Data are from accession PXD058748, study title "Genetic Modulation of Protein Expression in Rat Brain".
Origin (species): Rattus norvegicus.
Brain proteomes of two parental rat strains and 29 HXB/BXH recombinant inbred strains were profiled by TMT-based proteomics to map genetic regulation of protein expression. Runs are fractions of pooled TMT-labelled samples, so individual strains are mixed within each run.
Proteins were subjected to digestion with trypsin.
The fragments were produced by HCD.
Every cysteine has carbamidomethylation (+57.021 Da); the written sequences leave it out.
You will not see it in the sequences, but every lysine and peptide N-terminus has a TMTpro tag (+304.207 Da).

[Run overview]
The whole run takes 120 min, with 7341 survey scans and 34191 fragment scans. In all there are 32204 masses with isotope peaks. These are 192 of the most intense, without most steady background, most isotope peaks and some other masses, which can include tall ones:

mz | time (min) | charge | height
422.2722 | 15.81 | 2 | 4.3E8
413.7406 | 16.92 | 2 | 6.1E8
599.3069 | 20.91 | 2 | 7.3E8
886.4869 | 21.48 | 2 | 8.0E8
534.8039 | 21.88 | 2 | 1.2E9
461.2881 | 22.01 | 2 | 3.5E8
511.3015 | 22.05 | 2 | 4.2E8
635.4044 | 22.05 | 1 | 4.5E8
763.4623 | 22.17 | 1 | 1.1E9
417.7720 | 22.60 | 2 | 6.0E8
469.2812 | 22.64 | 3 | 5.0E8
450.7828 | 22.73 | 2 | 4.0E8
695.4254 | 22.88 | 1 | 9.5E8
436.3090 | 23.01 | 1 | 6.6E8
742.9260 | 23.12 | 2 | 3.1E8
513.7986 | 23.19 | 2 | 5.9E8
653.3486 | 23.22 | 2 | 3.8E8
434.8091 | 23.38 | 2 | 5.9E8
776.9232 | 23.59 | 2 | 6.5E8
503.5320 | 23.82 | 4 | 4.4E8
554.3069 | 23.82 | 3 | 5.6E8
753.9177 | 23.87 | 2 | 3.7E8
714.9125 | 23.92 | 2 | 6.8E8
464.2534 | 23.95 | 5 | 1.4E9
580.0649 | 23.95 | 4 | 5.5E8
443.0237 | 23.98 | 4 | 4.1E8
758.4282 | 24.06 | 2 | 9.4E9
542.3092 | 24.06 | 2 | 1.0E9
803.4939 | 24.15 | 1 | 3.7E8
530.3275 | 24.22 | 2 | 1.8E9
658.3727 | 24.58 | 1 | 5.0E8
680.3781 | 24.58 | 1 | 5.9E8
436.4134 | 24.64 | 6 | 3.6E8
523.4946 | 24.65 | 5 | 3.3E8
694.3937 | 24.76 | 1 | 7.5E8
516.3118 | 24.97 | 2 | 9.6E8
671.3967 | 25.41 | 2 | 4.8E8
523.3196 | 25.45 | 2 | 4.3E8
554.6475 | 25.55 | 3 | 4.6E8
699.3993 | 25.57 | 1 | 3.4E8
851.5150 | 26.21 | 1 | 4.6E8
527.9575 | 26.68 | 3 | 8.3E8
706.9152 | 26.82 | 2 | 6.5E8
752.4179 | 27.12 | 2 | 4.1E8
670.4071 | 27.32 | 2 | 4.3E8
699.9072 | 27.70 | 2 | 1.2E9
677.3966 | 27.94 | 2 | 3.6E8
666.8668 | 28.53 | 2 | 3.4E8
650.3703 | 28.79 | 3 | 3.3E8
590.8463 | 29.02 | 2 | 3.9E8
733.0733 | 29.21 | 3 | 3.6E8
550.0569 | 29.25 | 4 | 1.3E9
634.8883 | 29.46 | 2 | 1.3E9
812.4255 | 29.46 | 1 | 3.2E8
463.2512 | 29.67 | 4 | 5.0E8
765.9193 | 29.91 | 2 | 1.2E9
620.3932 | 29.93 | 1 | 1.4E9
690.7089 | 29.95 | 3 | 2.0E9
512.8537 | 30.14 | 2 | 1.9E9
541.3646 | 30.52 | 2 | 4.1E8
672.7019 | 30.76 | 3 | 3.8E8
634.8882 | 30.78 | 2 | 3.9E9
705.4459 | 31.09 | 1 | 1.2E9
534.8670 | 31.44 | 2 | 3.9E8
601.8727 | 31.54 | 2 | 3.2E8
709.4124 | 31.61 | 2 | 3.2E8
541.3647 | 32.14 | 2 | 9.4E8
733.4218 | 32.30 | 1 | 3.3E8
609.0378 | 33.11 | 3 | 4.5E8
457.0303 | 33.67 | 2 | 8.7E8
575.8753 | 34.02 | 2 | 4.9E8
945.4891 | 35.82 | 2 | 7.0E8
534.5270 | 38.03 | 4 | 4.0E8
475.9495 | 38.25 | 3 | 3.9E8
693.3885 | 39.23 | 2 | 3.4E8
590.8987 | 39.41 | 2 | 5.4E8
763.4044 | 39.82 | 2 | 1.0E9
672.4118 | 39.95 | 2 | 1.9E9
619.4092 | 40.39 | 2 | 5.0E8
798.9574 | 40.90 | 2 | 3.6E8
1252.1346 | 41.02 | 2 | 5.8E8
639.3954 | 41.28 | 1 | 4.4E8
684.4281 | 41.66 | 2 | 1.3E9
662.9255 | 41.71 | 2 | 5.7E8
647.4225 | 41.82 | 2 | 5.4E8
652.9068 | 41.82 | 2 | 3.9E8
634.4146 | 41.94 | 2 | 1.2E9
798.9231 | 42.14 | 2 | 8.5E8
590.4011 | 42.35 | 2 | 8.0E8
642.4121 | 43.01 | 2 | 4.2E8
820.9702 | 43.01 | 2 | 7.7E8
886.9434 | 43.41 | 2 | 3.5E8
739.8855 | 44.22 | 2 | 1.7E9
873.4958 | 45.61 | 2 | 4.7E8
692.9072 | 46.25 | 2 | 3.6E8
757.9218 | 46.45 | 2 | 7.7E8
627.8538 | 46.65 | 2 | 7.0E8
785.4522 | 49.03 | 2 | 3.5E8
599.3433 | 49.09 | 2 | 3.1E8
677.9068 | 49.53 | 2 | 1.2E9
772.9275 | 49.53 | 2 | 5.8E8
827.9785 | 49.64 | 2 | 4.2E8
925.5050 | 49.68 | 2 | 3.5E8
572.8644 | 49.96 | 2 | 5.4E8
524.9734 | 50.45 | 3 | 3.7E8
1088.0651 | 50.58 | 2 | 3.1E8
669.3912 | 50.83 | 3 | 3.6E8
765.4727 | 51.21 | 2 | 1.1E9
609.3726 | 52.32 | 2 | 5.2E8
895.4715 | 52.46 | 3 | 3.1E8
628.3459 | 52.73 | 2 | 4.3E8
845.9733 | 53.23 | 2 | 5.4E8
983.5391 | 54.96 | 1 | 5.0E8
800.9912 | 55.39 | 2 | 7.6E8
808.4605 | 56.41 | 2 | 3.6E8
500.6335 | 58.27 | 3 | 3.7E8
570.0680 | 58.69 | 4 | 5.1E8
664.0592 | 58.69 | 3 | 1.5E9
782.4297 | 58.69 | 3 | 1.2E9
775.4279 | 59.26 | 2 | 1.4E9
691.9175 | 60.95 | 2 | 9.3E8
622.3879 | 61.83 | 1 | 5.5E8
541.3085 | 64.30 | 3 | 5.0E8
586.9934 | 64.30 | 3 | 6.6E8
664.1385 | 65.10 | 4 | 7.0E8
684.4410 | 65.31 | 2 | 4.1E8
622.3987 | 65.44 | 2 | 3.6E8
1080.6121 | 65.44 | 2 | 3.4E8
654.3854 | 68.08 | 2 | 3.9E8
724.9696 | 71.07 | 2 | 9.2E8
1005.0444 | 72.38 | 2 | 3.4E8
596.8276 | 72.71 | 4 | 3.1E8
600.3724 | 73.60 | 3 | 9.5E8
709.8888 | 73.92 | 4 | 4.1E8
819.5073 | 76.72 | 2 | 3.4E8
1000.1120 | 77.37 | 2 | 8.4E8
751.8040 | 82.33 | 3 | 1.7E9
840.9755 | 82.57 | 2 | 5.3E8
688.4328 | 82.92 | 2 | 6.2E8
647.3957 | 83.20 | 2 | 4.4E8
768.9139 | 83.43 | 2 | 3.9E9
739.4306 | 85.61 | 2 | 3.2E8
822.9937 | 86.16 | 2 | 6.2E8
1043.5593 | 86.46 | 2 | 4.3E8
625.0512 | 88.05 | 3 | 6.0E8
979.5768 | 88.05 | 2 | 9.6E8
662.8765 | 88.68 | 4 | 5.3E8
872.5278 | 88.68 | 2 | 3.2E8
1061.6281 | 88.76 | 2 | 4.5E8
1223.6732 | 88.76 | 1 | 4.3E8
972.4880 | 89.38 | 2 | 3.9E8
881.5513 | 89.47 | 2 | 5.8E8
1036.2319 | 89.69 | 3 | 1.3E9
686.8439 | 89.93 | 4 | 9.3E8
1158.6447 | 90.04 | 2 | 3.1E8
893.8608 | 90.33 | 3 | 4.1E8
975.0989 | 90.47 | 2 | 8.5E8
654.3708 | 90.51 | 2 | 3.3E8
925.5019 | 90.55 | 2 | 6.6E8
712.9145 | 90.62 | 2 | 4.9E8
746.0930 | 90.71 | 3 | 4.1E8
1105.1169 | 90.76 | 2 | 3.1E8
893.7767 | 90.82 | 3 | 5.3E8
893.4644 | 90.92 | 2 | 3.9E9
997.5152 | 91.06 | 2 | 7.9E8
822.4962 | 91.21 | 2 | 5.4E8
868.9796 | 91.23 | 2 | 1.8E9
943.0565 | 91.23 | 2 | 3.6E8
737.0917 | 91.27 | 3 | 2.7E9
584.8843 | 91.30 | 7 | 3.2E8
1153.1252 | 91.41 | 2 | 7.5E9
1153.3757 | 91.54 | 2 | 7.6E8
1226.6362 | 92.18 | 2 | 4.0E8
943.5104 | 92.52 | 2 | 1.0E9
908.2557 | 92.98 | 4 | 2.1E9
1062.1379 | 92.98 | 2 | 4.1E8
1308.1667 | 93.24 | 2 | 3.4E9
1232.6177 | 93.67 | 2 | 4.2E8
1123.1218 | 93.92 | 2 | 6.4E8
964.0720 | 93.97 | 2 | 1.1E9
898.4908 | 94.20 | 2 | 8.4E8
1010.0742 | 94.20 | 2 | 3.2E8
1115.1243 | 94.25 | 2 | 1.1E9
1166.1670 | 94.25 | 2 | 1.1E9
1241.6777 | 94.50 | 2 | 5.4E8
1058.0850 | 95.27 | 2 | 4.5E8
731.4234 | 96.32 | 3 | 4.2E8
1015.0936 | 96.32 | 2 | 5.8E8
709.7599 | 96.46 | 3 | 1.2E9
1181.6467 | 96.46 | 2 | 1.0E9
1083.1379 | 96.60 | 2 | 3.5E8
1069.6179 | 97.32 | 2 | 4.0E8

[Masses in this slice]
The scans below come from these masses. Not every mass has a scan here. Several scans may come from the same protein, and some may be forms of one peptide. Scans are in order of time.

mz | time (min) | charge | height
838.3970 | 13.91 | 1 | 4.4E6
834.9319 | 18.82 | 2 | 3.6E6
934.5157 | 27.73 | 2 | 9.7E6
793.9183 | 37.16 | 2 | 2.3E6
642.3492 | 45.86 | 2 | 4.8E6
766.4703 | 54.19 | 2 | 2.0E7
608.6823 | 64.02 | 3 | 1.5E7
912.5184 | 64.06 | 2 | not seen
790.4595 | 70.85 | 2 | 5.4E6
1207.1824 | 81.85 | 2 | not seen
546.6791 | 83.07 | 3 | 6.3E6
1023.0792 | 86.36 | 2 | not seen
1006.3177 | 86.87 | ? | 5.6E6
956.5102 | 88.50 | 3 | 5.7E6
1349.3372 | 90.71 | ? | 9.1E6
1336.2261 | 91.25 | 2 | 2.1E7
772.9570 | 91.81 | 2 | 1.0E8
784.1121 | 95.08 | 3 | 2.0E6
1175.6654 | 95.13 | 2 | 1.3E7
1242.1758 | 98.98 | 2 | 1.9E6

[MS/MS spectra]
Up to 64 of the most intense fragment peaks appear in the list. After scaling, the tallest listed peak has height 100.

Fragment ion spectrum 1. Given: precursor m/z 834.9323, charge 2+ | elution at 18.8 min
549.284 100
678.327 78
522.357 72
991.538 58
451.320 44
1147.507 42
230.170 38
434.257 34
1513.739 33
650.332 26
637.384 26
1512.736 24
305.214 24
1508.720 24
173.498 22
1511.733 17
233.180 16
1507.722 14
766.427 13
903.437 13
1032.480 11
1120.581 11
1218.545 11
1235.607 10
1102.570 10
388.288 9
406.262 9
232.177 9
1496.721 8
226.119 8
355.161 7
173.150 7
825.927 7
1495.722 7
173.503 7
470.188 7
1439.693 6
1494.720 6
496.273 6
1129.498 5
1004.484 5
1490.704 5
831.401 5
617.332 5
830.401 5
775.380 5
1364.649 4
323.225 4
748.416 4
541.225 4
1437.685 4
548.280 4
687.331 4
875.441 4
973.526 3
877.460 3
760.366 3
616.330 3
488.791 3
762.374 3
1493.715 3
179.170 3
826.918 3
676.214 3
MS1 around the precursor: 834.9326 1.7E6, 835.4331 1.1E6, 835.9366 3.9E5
Ion assignments: internal-PQ at 226.12, whole tag at 305.21, internal-EPQ at 355.16, a(1) at 406.26, b(1) at 434.26, y(1) at 451.32, internal-DEPQ at 470.19, y(6)^2 at 496.27, y(2) at 522.36, internal-PQEDA at 541.23, b(2) at 549.28, y(3) at 637.38, a(3) at 650.33, b(3) at 678.33, y(4)-H2O at 748.42, y(4) at 766.43, b(4) at 775.38, precursor-H2O^2 at 825.93, a(5) at 875.44, y(5)-NH3 at 877.46, b(5) at 903.44, y(6)-H2O at 973.53, y(6) at 991.54, a(6) at 1004.48, b(6) at 1032.48, y(7)-H2O at 1102.57, y(7) at 1120.58, b(7)-H2O at 1129.50, b(7) at 1147.51, b(8) at 1218.55, y(8) at 1235.61
Potential peptides: {"EDEPQEDAK": 0.99}
Source protein: E3 ubiquitin-protein ligase (Hectd1, D3ZLS5)

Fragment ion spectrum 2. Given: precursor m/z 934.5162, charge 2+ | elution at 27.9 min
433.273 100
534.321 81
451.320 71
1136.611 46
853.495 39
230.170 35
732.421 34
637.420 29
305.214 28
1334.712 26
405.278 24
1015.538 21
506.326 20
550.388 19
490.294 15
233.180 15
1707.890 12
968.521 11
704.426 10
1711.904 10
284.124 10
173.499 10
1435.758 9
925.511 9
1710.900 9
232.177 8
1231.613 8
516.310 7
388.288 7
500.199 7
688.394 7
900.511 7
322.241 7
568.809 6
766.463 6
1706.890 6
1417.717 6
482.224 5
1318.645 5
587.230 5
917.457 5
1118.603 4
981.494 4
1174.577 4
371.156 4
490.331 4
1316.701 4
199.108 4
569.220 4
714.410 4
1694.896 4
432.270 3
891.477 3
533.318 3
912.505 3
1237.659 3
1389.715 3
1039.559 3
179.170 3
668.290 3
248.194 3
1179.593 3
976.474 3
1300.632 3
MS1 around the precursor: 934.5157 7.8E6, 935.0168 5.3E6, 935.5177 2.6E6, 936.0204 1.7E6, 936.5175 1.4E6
Ion assignments: internal-TP at 199.11, internal-PAD at 284.12, whole tag at 305.21, internal-PADS at 371.16, a(1) at 405.28, b(1) at 433.27, y(1) at 451.32, internal-PTPAD at 482.22, internal-PADSE at 500.20, a(2) at 506.33, b(2)-H2O at 516.31, b(2) at 534.32, y(2) at 550.39, y(8)^2 at 568.81, internal-PADSES at 587.23, y(3) at 637.42, a(4) at 704.43, b(4)-H2O at 714.41, b(4) at 732.42, y(4) at 766.46, y(5) at 853.50, b(6) at 900.51, precursor-H2O^2 at 925.51, y(6) at 968.52, b(7) at 1015.54, y(7) at 1039.56, y(8)-H2O at 1118.60, y(8) at 1136.61, b(9) at 1231.61, y(9) at 1237.66, b(10)-H2O at 1300.63, y(10)-H2O at 1316.70, b(10) at 1318.65, y(10) at 1334.71, a(11) at 1389.72, b(11) at 1417.72, y(11) at 1435.76
Potential peptides: {"QTPTPADSESVK": 0.99}
Source protein: Dystonin (Dst, A0A8I5ZQD4)

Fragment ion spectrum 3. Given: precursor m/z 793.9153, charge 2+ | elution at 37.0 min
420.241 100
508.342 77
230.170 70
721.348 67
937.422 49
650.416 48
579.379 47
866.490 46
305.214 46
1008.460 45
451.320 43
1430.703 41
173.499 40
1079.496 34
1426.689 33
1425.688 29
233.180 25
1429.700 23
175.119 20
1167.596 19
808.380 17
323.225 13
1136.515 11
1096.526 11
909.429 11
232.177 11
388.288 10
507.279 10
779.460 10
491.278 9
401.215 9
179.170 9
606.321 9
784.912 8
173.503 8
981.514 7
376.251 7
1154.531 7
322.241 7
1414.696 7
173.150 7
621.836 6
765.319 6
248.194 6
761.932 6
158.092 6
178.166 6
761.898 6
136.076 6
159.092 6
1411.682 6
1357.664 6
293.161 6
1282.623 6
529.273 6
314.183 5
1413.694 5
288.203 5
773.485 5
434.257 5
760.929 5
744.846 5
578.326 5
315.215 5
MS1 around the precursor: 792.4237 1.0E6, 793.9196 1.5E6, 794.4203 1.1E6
Ion assignments: imm W at 159.09, whole tag at 305.21, b(1) at 420.24, y(1) at 451.32, y(2) at 508.34, a(2) at 578.33, y(3) at 579.38, b(2) at 606.32, y(4) at 650.42, b(3) at 721.35, y(5) at 779.46, precursor-H2O^2 at 784.91, b(4) at 808.38, y(6) at 866.49, a(5) at 909.43, b(5) at 937.42, y(7) at 981.51, b(6) at 1008.46, b(7) at 1079.50, b(8) at 1136.52, y(8) at 1167.60
Potential peptides: {"DWDSEAAGK": 0.99}
Source protein: Cordon-bleu WH2 repeat protein-like 1 (Cobll1, A0ABK0LX00)

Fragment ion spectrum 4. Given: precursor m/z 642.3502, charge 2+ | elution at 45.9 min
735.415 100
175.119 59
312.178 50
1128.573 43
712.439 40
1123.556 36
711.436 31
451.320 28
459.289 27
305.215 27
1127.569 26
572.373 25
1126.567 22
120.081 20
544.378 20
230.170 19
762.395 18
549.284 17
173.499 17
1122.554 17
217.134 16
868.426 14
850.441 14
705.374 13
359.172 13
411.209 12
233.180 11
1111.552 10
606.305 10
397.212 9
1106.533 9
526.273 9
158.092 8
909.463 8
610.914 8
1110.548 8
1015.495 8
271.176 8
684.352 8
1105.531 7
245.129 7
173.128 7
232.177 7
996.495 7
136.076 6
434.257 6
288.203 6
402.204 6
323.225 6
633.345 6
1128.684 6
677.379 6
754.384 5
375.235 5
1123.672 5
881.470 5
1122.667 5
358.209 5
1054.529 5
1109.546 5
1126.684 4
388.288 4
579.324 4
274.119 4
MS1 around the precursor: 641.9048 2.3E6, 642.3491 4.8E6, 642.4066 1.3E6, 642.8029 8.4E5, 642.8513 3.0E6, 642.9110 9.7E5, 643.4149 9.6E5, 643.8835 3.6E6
Ion assignments: imm F at 120.08, y(1)-NH3 at 158.09, y(1) at 175.12, y(2)-NH3 at 271.18, y(2) at 288.20, whole tag at 305.22, y(3)-NH3 at 358.21, y(3) at 375.24, b(1) at 434.26, b(2) at 549.28, y(5) at 579.32, b(3) at 606.31, precursor-H2O^2 at 633.35, a(4) at 677.38, b(4) at 705.37, y(7) at 735.42, b(5) at 762.40, y(8) at 850.44, a(6) at 881.47, b(6) at 909.46, b(7) at 996.50
Potential peptides: {"EDGVGFSIR": 0.99}
Source protein: Kinesin-like protein KIF21B (Kif21b, F1M5N7)

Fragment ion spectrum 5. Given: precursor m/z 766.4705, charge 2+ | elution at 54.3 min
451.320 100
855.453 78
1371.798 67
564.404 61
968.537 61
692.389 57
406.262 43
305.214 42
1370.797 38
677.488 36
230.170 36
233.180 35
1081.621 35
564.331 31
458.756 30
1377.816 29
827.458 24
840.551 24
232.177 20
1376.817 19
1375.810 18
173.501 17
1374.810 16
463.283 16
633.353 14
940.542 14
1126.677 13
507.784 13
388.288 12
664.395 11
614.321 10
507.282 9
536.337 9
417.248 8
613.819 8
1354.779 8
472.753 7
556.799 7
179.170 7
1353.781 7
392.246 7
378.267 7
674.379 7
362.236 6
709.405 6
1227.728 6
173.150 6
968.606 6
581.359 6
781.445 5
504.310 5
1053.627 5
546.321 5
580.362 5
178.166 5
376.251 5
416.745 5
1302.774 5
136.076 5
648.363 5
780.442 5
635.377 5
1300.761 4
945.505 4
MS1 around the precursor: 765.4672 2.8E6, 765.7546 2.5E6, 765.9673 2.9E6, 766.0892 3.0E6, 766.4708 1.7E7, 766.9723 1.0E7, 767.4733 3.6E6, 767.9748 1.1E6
Ion assignments: imm Y at 136.08, whole tag at 305.21, a(1) at 378.27, b(1) at 406.26, y(1) at 451.32, b(2) at 463.28, a(3) at 536.34, b(3)-H2O at 546.32, b(3) at 564.33, y(2) at 564.40, a(4) at 664.40, b(4)-H2O at 674.38, y(3) at 677.49, b(4) at 692.39, a(5) at 827.46, y(4) at 840.55, b(5) at 855.45, a(6) at 940.54, b(6) at 968.54, y(5) at 968.61, a(7) at 1053.63, b(7) at 1081.62, y(7) at 1126.68
Potential peptides: {"TGTQYLLK": 0.99}
Source protein: Serpin B6 (Serpinb6a, A0ABK0LM84)

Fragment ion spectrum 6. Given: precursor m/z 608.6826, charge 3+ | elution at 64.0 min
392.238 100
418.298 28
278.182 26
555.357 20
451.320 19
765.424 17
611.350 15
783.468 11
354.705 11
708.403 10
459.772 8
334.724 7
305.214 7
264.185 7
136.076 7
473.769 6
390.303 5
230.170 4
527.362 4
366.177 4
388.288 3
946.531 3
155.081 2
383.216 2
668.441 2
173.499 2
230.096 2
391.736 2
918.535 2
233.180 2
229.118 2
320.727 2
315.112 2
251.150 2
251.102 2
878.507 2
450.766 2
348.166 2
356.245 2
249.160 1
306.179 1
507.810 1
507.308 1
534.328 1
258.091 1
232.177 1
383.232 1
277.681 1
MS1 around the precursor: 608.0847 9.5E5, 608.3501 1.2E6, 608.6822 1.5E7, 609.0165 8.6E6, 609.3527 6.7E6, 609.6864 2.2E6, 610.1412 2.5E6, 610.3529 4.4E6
Ion assignments: imm Y at 136.08, internal-GP at 155.08, internal-LD at 229.12, internal-PC-CO at 230.10, internal-HL at 251.15, internal-PC at 258.09, b(2)^2 at 278.18, whole tag at 305.21, y(2)^2 at 306.18, internal-GPC at 315.11, b(3)^2 at 334.72, y(3)^2 at 354.71, internal-HLD at 366.18, y(4)^2 at 383.22, b(4)-H2O^2 at 383.23, a(1) at 390.30, b(4)^2 at 392.24, b(1) at 418.30, y(1) at 451.32, b(5)^2 at 473.77, a(2) at 527.36, b(2) at 555.36, y(2) at 611.35, b(3) at 668.44, y(3) at 708.40, y(4) at 765.42, b(4) at 783.47, y(5) at 878.51, a(5) at 918.54, b(5) at 946.53
Potential peptides: {"LHLDYIGPCK": 0.99}
Source protein: SPARC (Sparc, P16975)

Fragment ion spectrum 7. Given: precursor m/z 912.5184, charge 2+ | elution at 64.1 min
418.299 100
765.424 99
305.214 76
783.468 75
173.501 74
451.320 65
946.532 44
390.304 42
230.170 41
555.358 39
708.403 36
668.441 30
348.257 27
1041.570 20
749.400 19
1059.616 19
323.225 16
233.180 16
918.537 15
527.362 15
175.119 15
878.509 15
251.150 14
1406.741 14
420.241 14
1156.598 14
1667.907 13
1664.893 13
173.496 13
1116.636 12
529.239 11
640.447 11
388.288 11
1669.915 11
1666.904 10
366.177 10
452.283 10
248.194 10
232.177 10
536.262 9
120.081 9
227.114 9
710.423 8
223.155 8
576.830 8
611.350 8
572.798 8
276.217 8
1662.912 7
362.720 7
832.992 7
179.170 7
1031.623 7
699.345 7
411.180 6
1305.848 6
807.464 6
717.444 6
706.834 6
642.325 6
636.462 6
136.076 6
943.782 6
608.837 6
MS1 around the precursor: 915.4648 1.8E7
Same neutral mass as scan 6, at another charge and at about the same time. Shared peaks include scan 6's b(3), b(4), b(5), y(1), y(2), y(3), y(4) and y(5).
Ion assignments: imm Y at 136.08, internal-HL-CO at 223.16, internal-HL at 251.15, whole tag at 305.21, internal-HLD at 366.18, a(1) at 390.30, b(1) at 418.30, y(1) at 451.32, a(2) at 527.36, internal-HLDY at 529.24, b(2) at 555.36, y(2) at 611.35, a(3) at 640.45, b(3) at 668.44, y(3) at 708.40, y(4) at 765.42, b(4) at 783.47, y(5) at 878.51, a(5) at 918.54, b(5) at 946.53, a(6) at 1031.62, y(6) at 1041.57, b(6) at 1059.62, b(7) at 1116.64, y(7) at 1156.60, y(9) at 1406.74
Potential peptides: {"LHLDYIGPCK": 0.99}
Source protein: SPARC (Sparc, P16975)

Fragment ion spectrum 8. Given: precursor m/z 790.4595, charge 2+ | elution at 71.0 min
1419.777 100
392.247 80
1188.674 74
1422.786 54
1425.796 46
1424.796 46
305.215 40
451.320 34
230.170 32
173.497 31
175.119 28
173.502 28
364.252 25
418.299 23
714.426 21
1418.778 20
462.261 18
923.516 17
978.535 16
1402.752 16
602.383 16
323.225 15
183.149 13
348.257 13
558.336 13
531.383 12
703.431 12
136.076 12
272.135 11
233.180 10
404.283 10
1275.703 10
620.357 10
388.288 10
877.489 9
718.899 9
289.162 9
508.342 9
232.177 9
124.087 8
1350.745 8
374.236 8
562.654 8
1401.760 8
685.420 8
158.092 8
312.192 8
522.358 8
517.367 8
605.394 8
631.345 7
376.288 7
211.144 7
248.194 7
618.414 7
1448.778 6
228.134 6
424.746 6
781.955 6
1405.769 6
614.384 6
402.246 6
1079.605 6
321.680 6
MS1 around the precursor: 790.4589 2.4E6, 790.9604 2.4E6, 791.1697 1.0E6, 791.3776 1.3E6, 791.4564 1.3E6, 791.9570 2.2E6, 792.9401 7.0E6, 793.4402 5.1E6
Ion assignments: imm Y at 136.08, y(1)-NH3 at 158.09, y(1) at 175.12, y(2)-NH3 at 272.14, y(2) at 289.16, whole tag at 305.22, internal-PLT at 312.19, a(1) at 364.25, b(1) at 392.25, y(3) at 402.25, y(5) at 558.34, b(3) at 602.38, internal-PLTYGV at 631.35, b(4)-H2O at 685.42, b(4) at 703.43, y(7) at 714.43, y(8) at 877.49, b(6) at 923.52, y(9) at 978.54, b(8) at 1079.61, y(11) at 1188.67
Potential peptides: {"SPLTYGVGVLNR": 0.99}
Source protein: Heat shock 70 kDa protein 12A (Hspa12a, A0A8I6A691)

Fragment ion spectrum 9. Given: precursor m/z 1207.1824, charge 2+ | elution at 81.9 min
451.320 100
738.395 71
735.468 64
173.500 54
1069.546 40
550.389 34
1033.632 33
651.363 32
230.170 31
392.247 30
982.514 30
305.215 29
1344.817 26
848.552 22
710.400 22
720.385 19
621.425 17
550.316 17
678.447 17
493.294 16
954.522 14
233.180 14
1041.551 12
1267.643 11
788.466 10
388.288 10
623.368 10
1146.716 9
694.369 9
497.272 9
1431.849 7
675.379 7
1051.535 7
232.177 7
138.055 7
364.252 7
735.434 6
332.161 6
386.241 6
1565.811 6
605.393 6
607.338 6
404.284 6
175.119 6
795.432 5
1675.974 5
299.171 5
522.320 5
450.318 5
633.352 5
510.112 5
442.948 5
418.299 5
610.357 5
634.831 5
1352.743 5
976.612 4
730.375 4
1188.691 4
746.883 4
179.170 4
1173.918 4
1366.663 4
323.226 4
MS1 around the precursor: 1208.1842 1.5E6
Ion assignments: internal-LGQ at 299.17, whole tag at 305.22, internal-SPF at 332.16, a(1) at 364.25, b(1) at 392.25, y(1) at 451.32, b(2) at 493.29, internal-PTLGQ at 497.27, a(3) at 522.32, b(3) at 550.32, y(2) at 550.39, internal-PTLGQI at 610.36, y(3) at 621.43, a(4) at 623.37, b(4)-H2O at 633.35, b(4) at 651.36, y(4) at 678.45, a(5) at 710.40, b(5)-H2O at 720.39, y(5) at 735.47, b(5) at 738.40, y(6) at 848.55, a(7) at 954.52, y(7) at 976.61, b(7) at 982.51, y(8) at 1033.63, a(8) at 1041.55, b(8)-H2O at 1051.54, b(8) at 1069.55, y(9) at 1146.72, b(10) at 1267.64, y(11) at 1344.82, y(12) at 1431.85, b(13) at 1565.81, y(14) at 1675.97
Potential peptides: {"STGTSPFSPTLGQIGGAVK": 0.99}
Source protein: Phosphatidylinositol 4-phosphate 3-kinase C2 domain-containing subunit alpha (Pik3c2a, D3ZTF6)

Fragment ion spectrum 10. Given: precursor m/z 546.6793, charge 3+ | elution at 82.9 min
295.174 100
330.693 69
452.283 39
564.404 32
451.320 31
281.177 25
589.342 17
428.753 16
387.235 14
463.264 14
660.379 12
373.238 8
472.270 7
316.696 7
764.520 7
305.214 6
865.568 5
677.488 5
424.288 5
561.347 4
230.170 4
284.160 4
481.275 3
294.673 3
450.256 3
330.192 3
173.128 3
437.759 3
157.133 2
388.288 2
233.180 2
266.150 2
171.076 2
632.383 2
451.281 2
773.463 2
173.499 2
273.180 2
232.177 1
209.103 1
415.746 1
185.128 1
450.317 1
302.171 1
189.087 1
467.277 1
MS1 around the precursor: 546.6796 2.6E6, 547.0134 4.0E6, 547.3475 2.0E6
Ion assignments: whole tag at 305.21, y(1) at 451.32, y(2) at 564.40, y(3) at 677.49, y(4) at 764.52
Potential peptides: {"LDVLESLLK": 0.90}
Source protein: Dystonin (Dst, A0A8I5ZQD4)

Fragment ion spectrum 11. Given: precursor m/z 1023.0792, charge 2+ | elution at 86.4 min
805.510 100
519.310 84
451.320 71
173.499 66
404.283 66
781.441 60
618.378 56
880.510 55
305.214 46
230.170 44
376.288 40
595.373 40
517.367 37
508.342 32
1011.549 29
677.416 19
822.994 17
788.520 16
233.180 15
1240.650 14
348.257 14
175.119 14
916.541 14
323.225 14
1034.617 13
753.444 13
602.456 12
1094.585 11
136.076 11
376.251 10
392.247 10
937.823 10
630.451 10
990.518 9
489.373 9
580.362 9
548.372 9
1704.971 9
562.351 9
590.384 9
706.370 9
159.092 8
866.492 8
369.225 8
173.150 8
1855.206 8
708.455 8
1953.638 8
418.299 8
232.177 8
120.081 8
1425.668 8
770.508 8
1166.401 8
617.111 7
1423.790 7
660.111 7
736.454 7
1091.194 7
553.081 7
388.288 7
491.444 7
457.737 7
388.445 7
Ion assignments: imm Y at 136.08, whole tag at 305.21, a(1) at 376.29, b(1) at 404.28, y(1) at 451.32, y(2) at 508.34, b(2) at 519.31, a(3) at 590.38, y(3) at 595.37, b(3) at 618.38, y(4) at 708.46, a(4) at 753.44, b(4) at 781.44, y(5) at 805.51, b(5) at 880.51, y(6)-NH3 at 916.54, b(6) at 1011.55, y(7) at 1034.62, b(7)-H2O at 1094.59, b(8) at 1240.65
Potential peptides: {"VDVYVMTQPLSGK": 0.99}
Source protein: Membrane-associated phosphatidylinositol transfer protein 1 (Pitpnm1, Q5U2N3)

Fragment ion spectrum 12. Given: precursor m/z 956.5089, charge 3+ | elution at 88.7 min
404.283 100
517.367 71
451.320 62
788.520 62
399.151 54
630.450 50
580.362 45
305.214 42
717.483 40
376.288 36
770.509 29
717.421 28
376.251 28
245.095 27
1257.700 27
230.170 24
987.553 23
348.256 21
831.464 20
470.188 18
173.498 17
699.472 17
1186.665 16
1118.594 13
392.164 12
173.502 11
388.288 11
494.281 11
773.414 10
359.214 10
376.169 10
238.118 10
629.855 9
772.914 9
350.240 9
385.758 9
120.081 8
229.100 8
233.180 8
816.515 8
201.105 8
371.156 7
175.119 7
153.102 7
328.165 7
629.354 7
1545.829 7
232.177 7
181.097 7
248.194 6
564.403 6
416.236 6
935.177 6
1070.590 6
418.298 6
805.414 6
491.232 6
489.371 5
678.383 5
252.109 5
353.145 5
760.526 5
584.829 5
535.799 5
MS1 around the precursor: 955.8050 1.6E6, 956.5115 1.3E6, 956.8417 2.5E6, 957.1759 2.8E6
Ion assignments: imm F at 120.08, internal-PM(ox) at 245.10, internal-NH at 252.11, whole tag at 305.21, y(3)^2 at 359.21, internal-PSAD at 371.16, a(1) at 376.29, internal-PM(ox)F at 392.16, b(1) at 404.28, y(4)^2 at 416.24, y(1) at 451.32, a(2) at 489.37, internal-PM(ox)FV at 491.23, y(6)^2 at 494.28, b(2) at 517.37, y(2) at 580.36, b(3) at 630.45, b(4)-H2O at 699.47, y(3) at 717.42, b(4) at 717.48, y(4) at 831.46, precursor-CH4SO^3 at 935.18, y(6) at 987.55, y(7) at 1118.59
Potential peptides: {"VIISTPSADAPM(ox)FVMGVNHEK": 0.85}
Source protein: a variant or close relative of Glyceraldehyde-3-phosphate dehydrogenase (Gapdh, P04797)

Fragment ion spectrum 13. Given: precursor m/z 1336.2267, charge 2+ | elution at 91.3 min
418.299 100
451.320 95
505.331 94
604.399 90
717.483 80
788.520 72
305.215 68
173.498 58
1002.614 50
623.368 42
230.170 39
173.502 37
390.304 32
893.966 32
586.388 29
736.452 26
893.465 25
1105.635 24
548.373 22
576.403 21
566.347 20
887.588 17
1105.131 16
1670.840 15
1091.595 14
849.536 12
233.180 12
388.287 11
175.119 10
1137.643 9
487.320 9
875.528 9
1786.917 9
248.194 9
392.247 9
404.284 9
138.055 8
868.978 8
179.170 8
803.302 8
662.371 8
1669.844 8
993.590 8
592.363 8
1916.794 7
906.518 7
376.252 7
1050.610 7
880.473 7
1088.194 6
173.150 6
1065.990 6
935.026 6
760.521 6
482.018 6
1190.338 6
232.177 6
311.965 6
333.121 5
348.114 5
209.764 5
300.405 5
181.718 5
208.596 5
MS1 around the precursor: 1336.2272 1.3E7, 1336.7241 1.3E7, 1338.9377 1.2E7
Ion assignments: whole tag at 305.22, a(1) at 390.30, b(1) at 418.30, y(1) at 451.32, b(2)-H2O at 487.32, b(2) at 505.33, y(2) at 566.35, a(3) at 576.40, b(3)-H2O at 586.39, b(3) at 604.40, y(3) at 623.37, b(4) at 717.48, y(4) at 736.45, a(5) at 760.52, b(5) at 788.52, y(5) at 849.54, b(6) at 887.59, y(7) at 993.59, b(7) at 1002.61, y(8) at 1050.61, y(9) at 1137.64, y(14) at 1669.84, y(14)+i at 1670.84
Potential peptides: {"LSVLAVDPSSCTSGGSLLGDK": 0.99}
Source protein: Metabolism of cobalamin associated A (Mmaa, A0ABK0LT57)

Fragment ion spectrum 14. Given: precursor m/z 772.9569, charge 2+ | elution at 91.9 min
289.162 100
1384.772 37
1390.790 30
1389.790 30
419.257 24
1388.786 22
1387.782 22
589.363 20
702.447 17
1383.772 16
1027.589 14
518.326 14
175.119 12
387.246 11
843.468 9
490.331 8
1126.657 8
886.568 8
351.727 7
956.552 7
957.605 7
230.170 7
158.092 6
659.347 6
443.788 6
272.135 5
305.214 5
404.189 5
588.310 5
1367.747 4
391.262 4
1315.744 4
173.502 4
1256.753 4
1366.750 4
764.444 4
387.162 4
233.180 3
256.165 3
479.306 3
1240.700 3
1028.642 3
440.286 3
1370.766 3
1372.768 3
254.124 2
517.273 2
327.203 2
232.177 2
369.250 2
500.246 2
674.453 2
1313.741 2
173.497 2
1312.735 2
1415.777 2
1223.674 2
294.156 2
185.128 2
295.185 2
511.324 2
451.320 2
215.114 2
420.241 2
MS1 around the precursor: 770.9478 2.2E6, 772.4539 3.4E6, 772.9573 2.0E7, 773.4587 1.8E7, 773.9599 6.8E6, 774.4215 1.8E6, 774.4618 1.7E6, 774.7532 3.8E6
Ion assignments: y(1)-NH3 at 158.09, y(1) at 175.12, internal-AL at 185.13, y(2)-NH3 at 215.11, internal-ALA at 256.17, y(3)-NH3 at 272.14, y(3) at 289.16, whole tag at 305.21, internal-ALAA at 327.20, internal-ALAL at 369.25, y(4)-NH3 at 387.16, a(1) at 391.26, y(4) at 404.19, b(1) at 419.26, a(2) at 490.33, y(5)-NH3 at 500.25, y(5) at 517.27, b(2) at 518.33, y(6) at 588.31, b(3) at 589.36, y(7) at 659.35, a(4) at 674.45, b(4) at 702.45, precursor-NH3^2 at 764.44, y(9) at 843.47, b(6) at 886.57, y(10) at 956.55, b(7) at 957.61, y(11) at 1027.59, b(8) at 1028.64, y(12) at 1126.66, b(10) at 1256.75
Potential peptides: {"NVALALAALDGGR": 0.99}
Source protein: 1-acylglycerol-3-phosphate O-acyltransferase 7 (Lysophosphatidic acid acyltransferase, eta) (Predicted) (Lpcat4, A6HP43)

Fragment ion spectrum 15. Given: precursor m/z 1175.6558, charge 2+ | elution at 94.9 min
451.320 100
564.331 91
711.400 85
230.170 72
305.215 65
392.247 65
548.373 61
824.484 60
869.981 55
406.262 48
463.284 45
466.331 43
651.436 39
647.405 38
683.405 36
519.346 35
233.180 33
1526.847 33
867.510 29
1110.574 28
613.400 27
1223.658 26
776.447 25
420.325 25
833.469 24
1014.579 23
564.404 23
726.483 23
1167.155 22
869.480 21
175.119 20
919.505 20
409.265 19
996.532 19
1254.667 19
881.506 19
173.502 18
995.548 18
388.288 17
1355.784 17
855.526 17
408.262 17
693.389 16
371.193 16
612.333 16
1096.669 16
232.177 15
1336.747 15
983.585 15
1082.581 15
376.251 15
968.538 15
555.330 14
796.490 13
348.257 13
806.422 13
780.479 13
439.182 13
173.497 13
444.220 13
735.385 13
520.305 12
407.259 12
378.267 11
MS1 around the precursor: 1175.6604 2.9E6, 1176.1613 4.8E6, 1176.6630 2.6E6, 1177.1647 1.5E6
Ion assignments: whole tag at 305.22, internal-LQE at 371.19, a(1) at 378.27, b(1) at 406.26, y(1) at 451.32, b(2) at 519.35, y(7)-H2O^2 at 555.33, y(7)^2 at 564.33, y(2) at 564.40, b(3) at 647.41, y(3) at 651.44, b(4) at 776.45, y(4) at 780.48, b(5) at 833.47, y(5) at 867.51, a(6) at 968.54, b(6) at 996.53, y(6) at 1014.58, a(7) at 1082.58, b(7) at 1110.57, precursor-NH3^2 at 1167.16, b(8) at 1223.66, b(9) at 1336.75
Potential peptides: {"TLQEGYNLLFSESLK": 0.99}
Source protein: Dystonin (Dst, A0A8I5ZQD4)

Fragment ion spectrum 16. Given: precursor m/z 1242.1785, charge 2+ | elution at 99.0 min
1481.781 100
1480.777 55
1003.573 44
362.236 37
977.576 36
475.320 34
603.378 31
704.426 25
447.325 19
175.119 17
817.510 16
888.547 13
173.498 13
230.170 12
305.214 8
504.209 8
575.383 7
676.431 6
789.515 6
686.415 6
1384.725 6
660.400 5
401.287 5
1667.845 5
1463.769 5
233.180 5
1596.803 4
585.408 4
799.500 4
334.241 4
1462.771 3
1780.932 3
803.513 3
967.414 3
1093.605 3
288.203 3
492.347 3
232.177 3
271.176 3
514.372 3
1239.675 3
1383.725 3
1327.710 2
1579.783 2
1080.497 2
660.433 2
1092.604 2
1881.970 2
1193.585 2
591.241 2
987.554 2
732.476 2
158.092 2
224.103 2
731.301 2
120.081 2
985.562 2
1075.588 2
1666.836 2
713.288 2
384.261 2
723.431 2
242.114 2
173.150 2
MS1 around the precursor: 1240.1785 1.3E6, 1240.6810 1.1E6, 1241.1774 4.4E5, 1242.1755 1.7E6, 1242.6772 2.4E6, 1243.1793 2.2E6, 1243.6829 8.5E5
Ion assignments: imm F at 120.08, y(1)-NH3 at 158.09, y(1) at 175.12, internal-PGS-H2O at 224.10, internal-PGS at 242.11, y(2)-NH3 at 271.18, y(2) at 288.20, whole tag at 305.21, a(1) at 334.24, b(1) at 362.24, y(3)-NH3 at 384.26, y(3) at 401.29, a(2) at 447.33, b(2) at 475.32, internal-PGSFD at 504.21, y(4) at 514.37, a(3) at 575.38, y(5) at 585.41, internal-PGSFDS at 591.24, b(3) at 603.38, a(4) at 676.43, b(4)-H2O at 686.42, b(4) at 704.43, y(6) at 732.48, a(5) at 789.52, b(5)-H2O at 799.50, y(7) at 803.51, b(5) at 817.51, b(6) at 888.55, y(9) at 977.58, b(7)-H2O at 985.56, b(7) at 1003.57, y(10)-NH3 at 1075.59, y(10) at 1092.60, y(10)+i at 1093.61, y(11) at 1239.68, y(13) at 1383.73, y(14)-H2O at 1462.77, y(14)-H2O+i at 1463.77, y(14) at 1480.78, y(16) at 1666.84
Potential peptides: {"GIQTLADPGSFDSSAFALLLR": 0.99}
Source protein: COMM domain-containing protein 3 (Commd3, Q6P9U3)

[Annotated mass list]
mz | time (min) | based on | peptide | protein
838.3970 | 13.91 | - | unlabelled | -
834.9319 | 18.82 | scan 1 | EDEPQEDAK | Hectd1
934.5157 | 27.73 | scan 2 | QTPTPADSESVK | Dst
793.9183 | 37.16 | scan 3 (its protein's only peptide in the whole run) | DWDSEAAGK | Cobll1 (rests on one peptide)
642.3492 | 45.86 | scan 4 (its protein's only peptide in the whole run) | EDGVGFSIR | Kif21b (rests on one peptide)
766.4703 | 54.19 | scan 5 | TGTQYLLK | Serpinb6a
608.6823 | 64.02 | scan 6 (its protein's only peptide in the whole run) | LHLDYIGPCK | Sparc (rests on one peptide)
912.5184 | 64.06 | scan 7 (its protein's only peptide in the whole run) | LHLDYIGPCK | Sparc (rests on one peptide)
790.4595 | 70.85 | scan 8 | SPLTYGVGVLNR | Hspa12a
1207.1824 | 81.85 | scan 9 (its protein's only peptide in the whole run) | STGTSPFSPTLGQIGGAVK | Pik3c2a (rests on one peptide)
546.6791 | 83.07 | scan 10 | LDVLESLLK | Dst
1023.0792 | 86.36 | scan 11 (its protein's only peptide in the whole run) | VDVYVMTQPLSGK | Pitpnm1 (rests on one peptide)
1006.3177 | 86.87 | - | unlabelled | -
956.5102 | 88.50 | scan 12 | VIISTPSADAPM(ox)FVMGVNHEK | a variant or close relative of Gapdh
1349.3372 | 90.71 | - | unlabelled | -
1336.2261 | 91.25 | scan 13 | LSVLAVDPSSCTSGGSLLGDK | Mmaa
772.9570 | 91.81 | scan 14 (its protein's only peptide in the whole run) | NVALALAALDGGR | Lpcat4 (rests on one peptide)
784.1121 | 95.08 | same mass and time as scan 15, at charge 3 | TLQEGYNLLFSESLK | Dst
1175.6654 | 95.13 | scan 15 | TLQEGYNLLFSESLK | Dst
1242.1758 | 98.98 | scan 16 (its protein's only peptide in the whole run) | GIQTLADPGSFDSSAFALLLR | Commd3 (rests on one peptide)

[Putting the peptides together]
- Scans 2, 10 and 15: 3 peptides of Dystonin (Dst, A0A8I5ZQD4). These scans cover residues 1697-1711, 4634-4645 and 4972-4980 of its 7701 residues.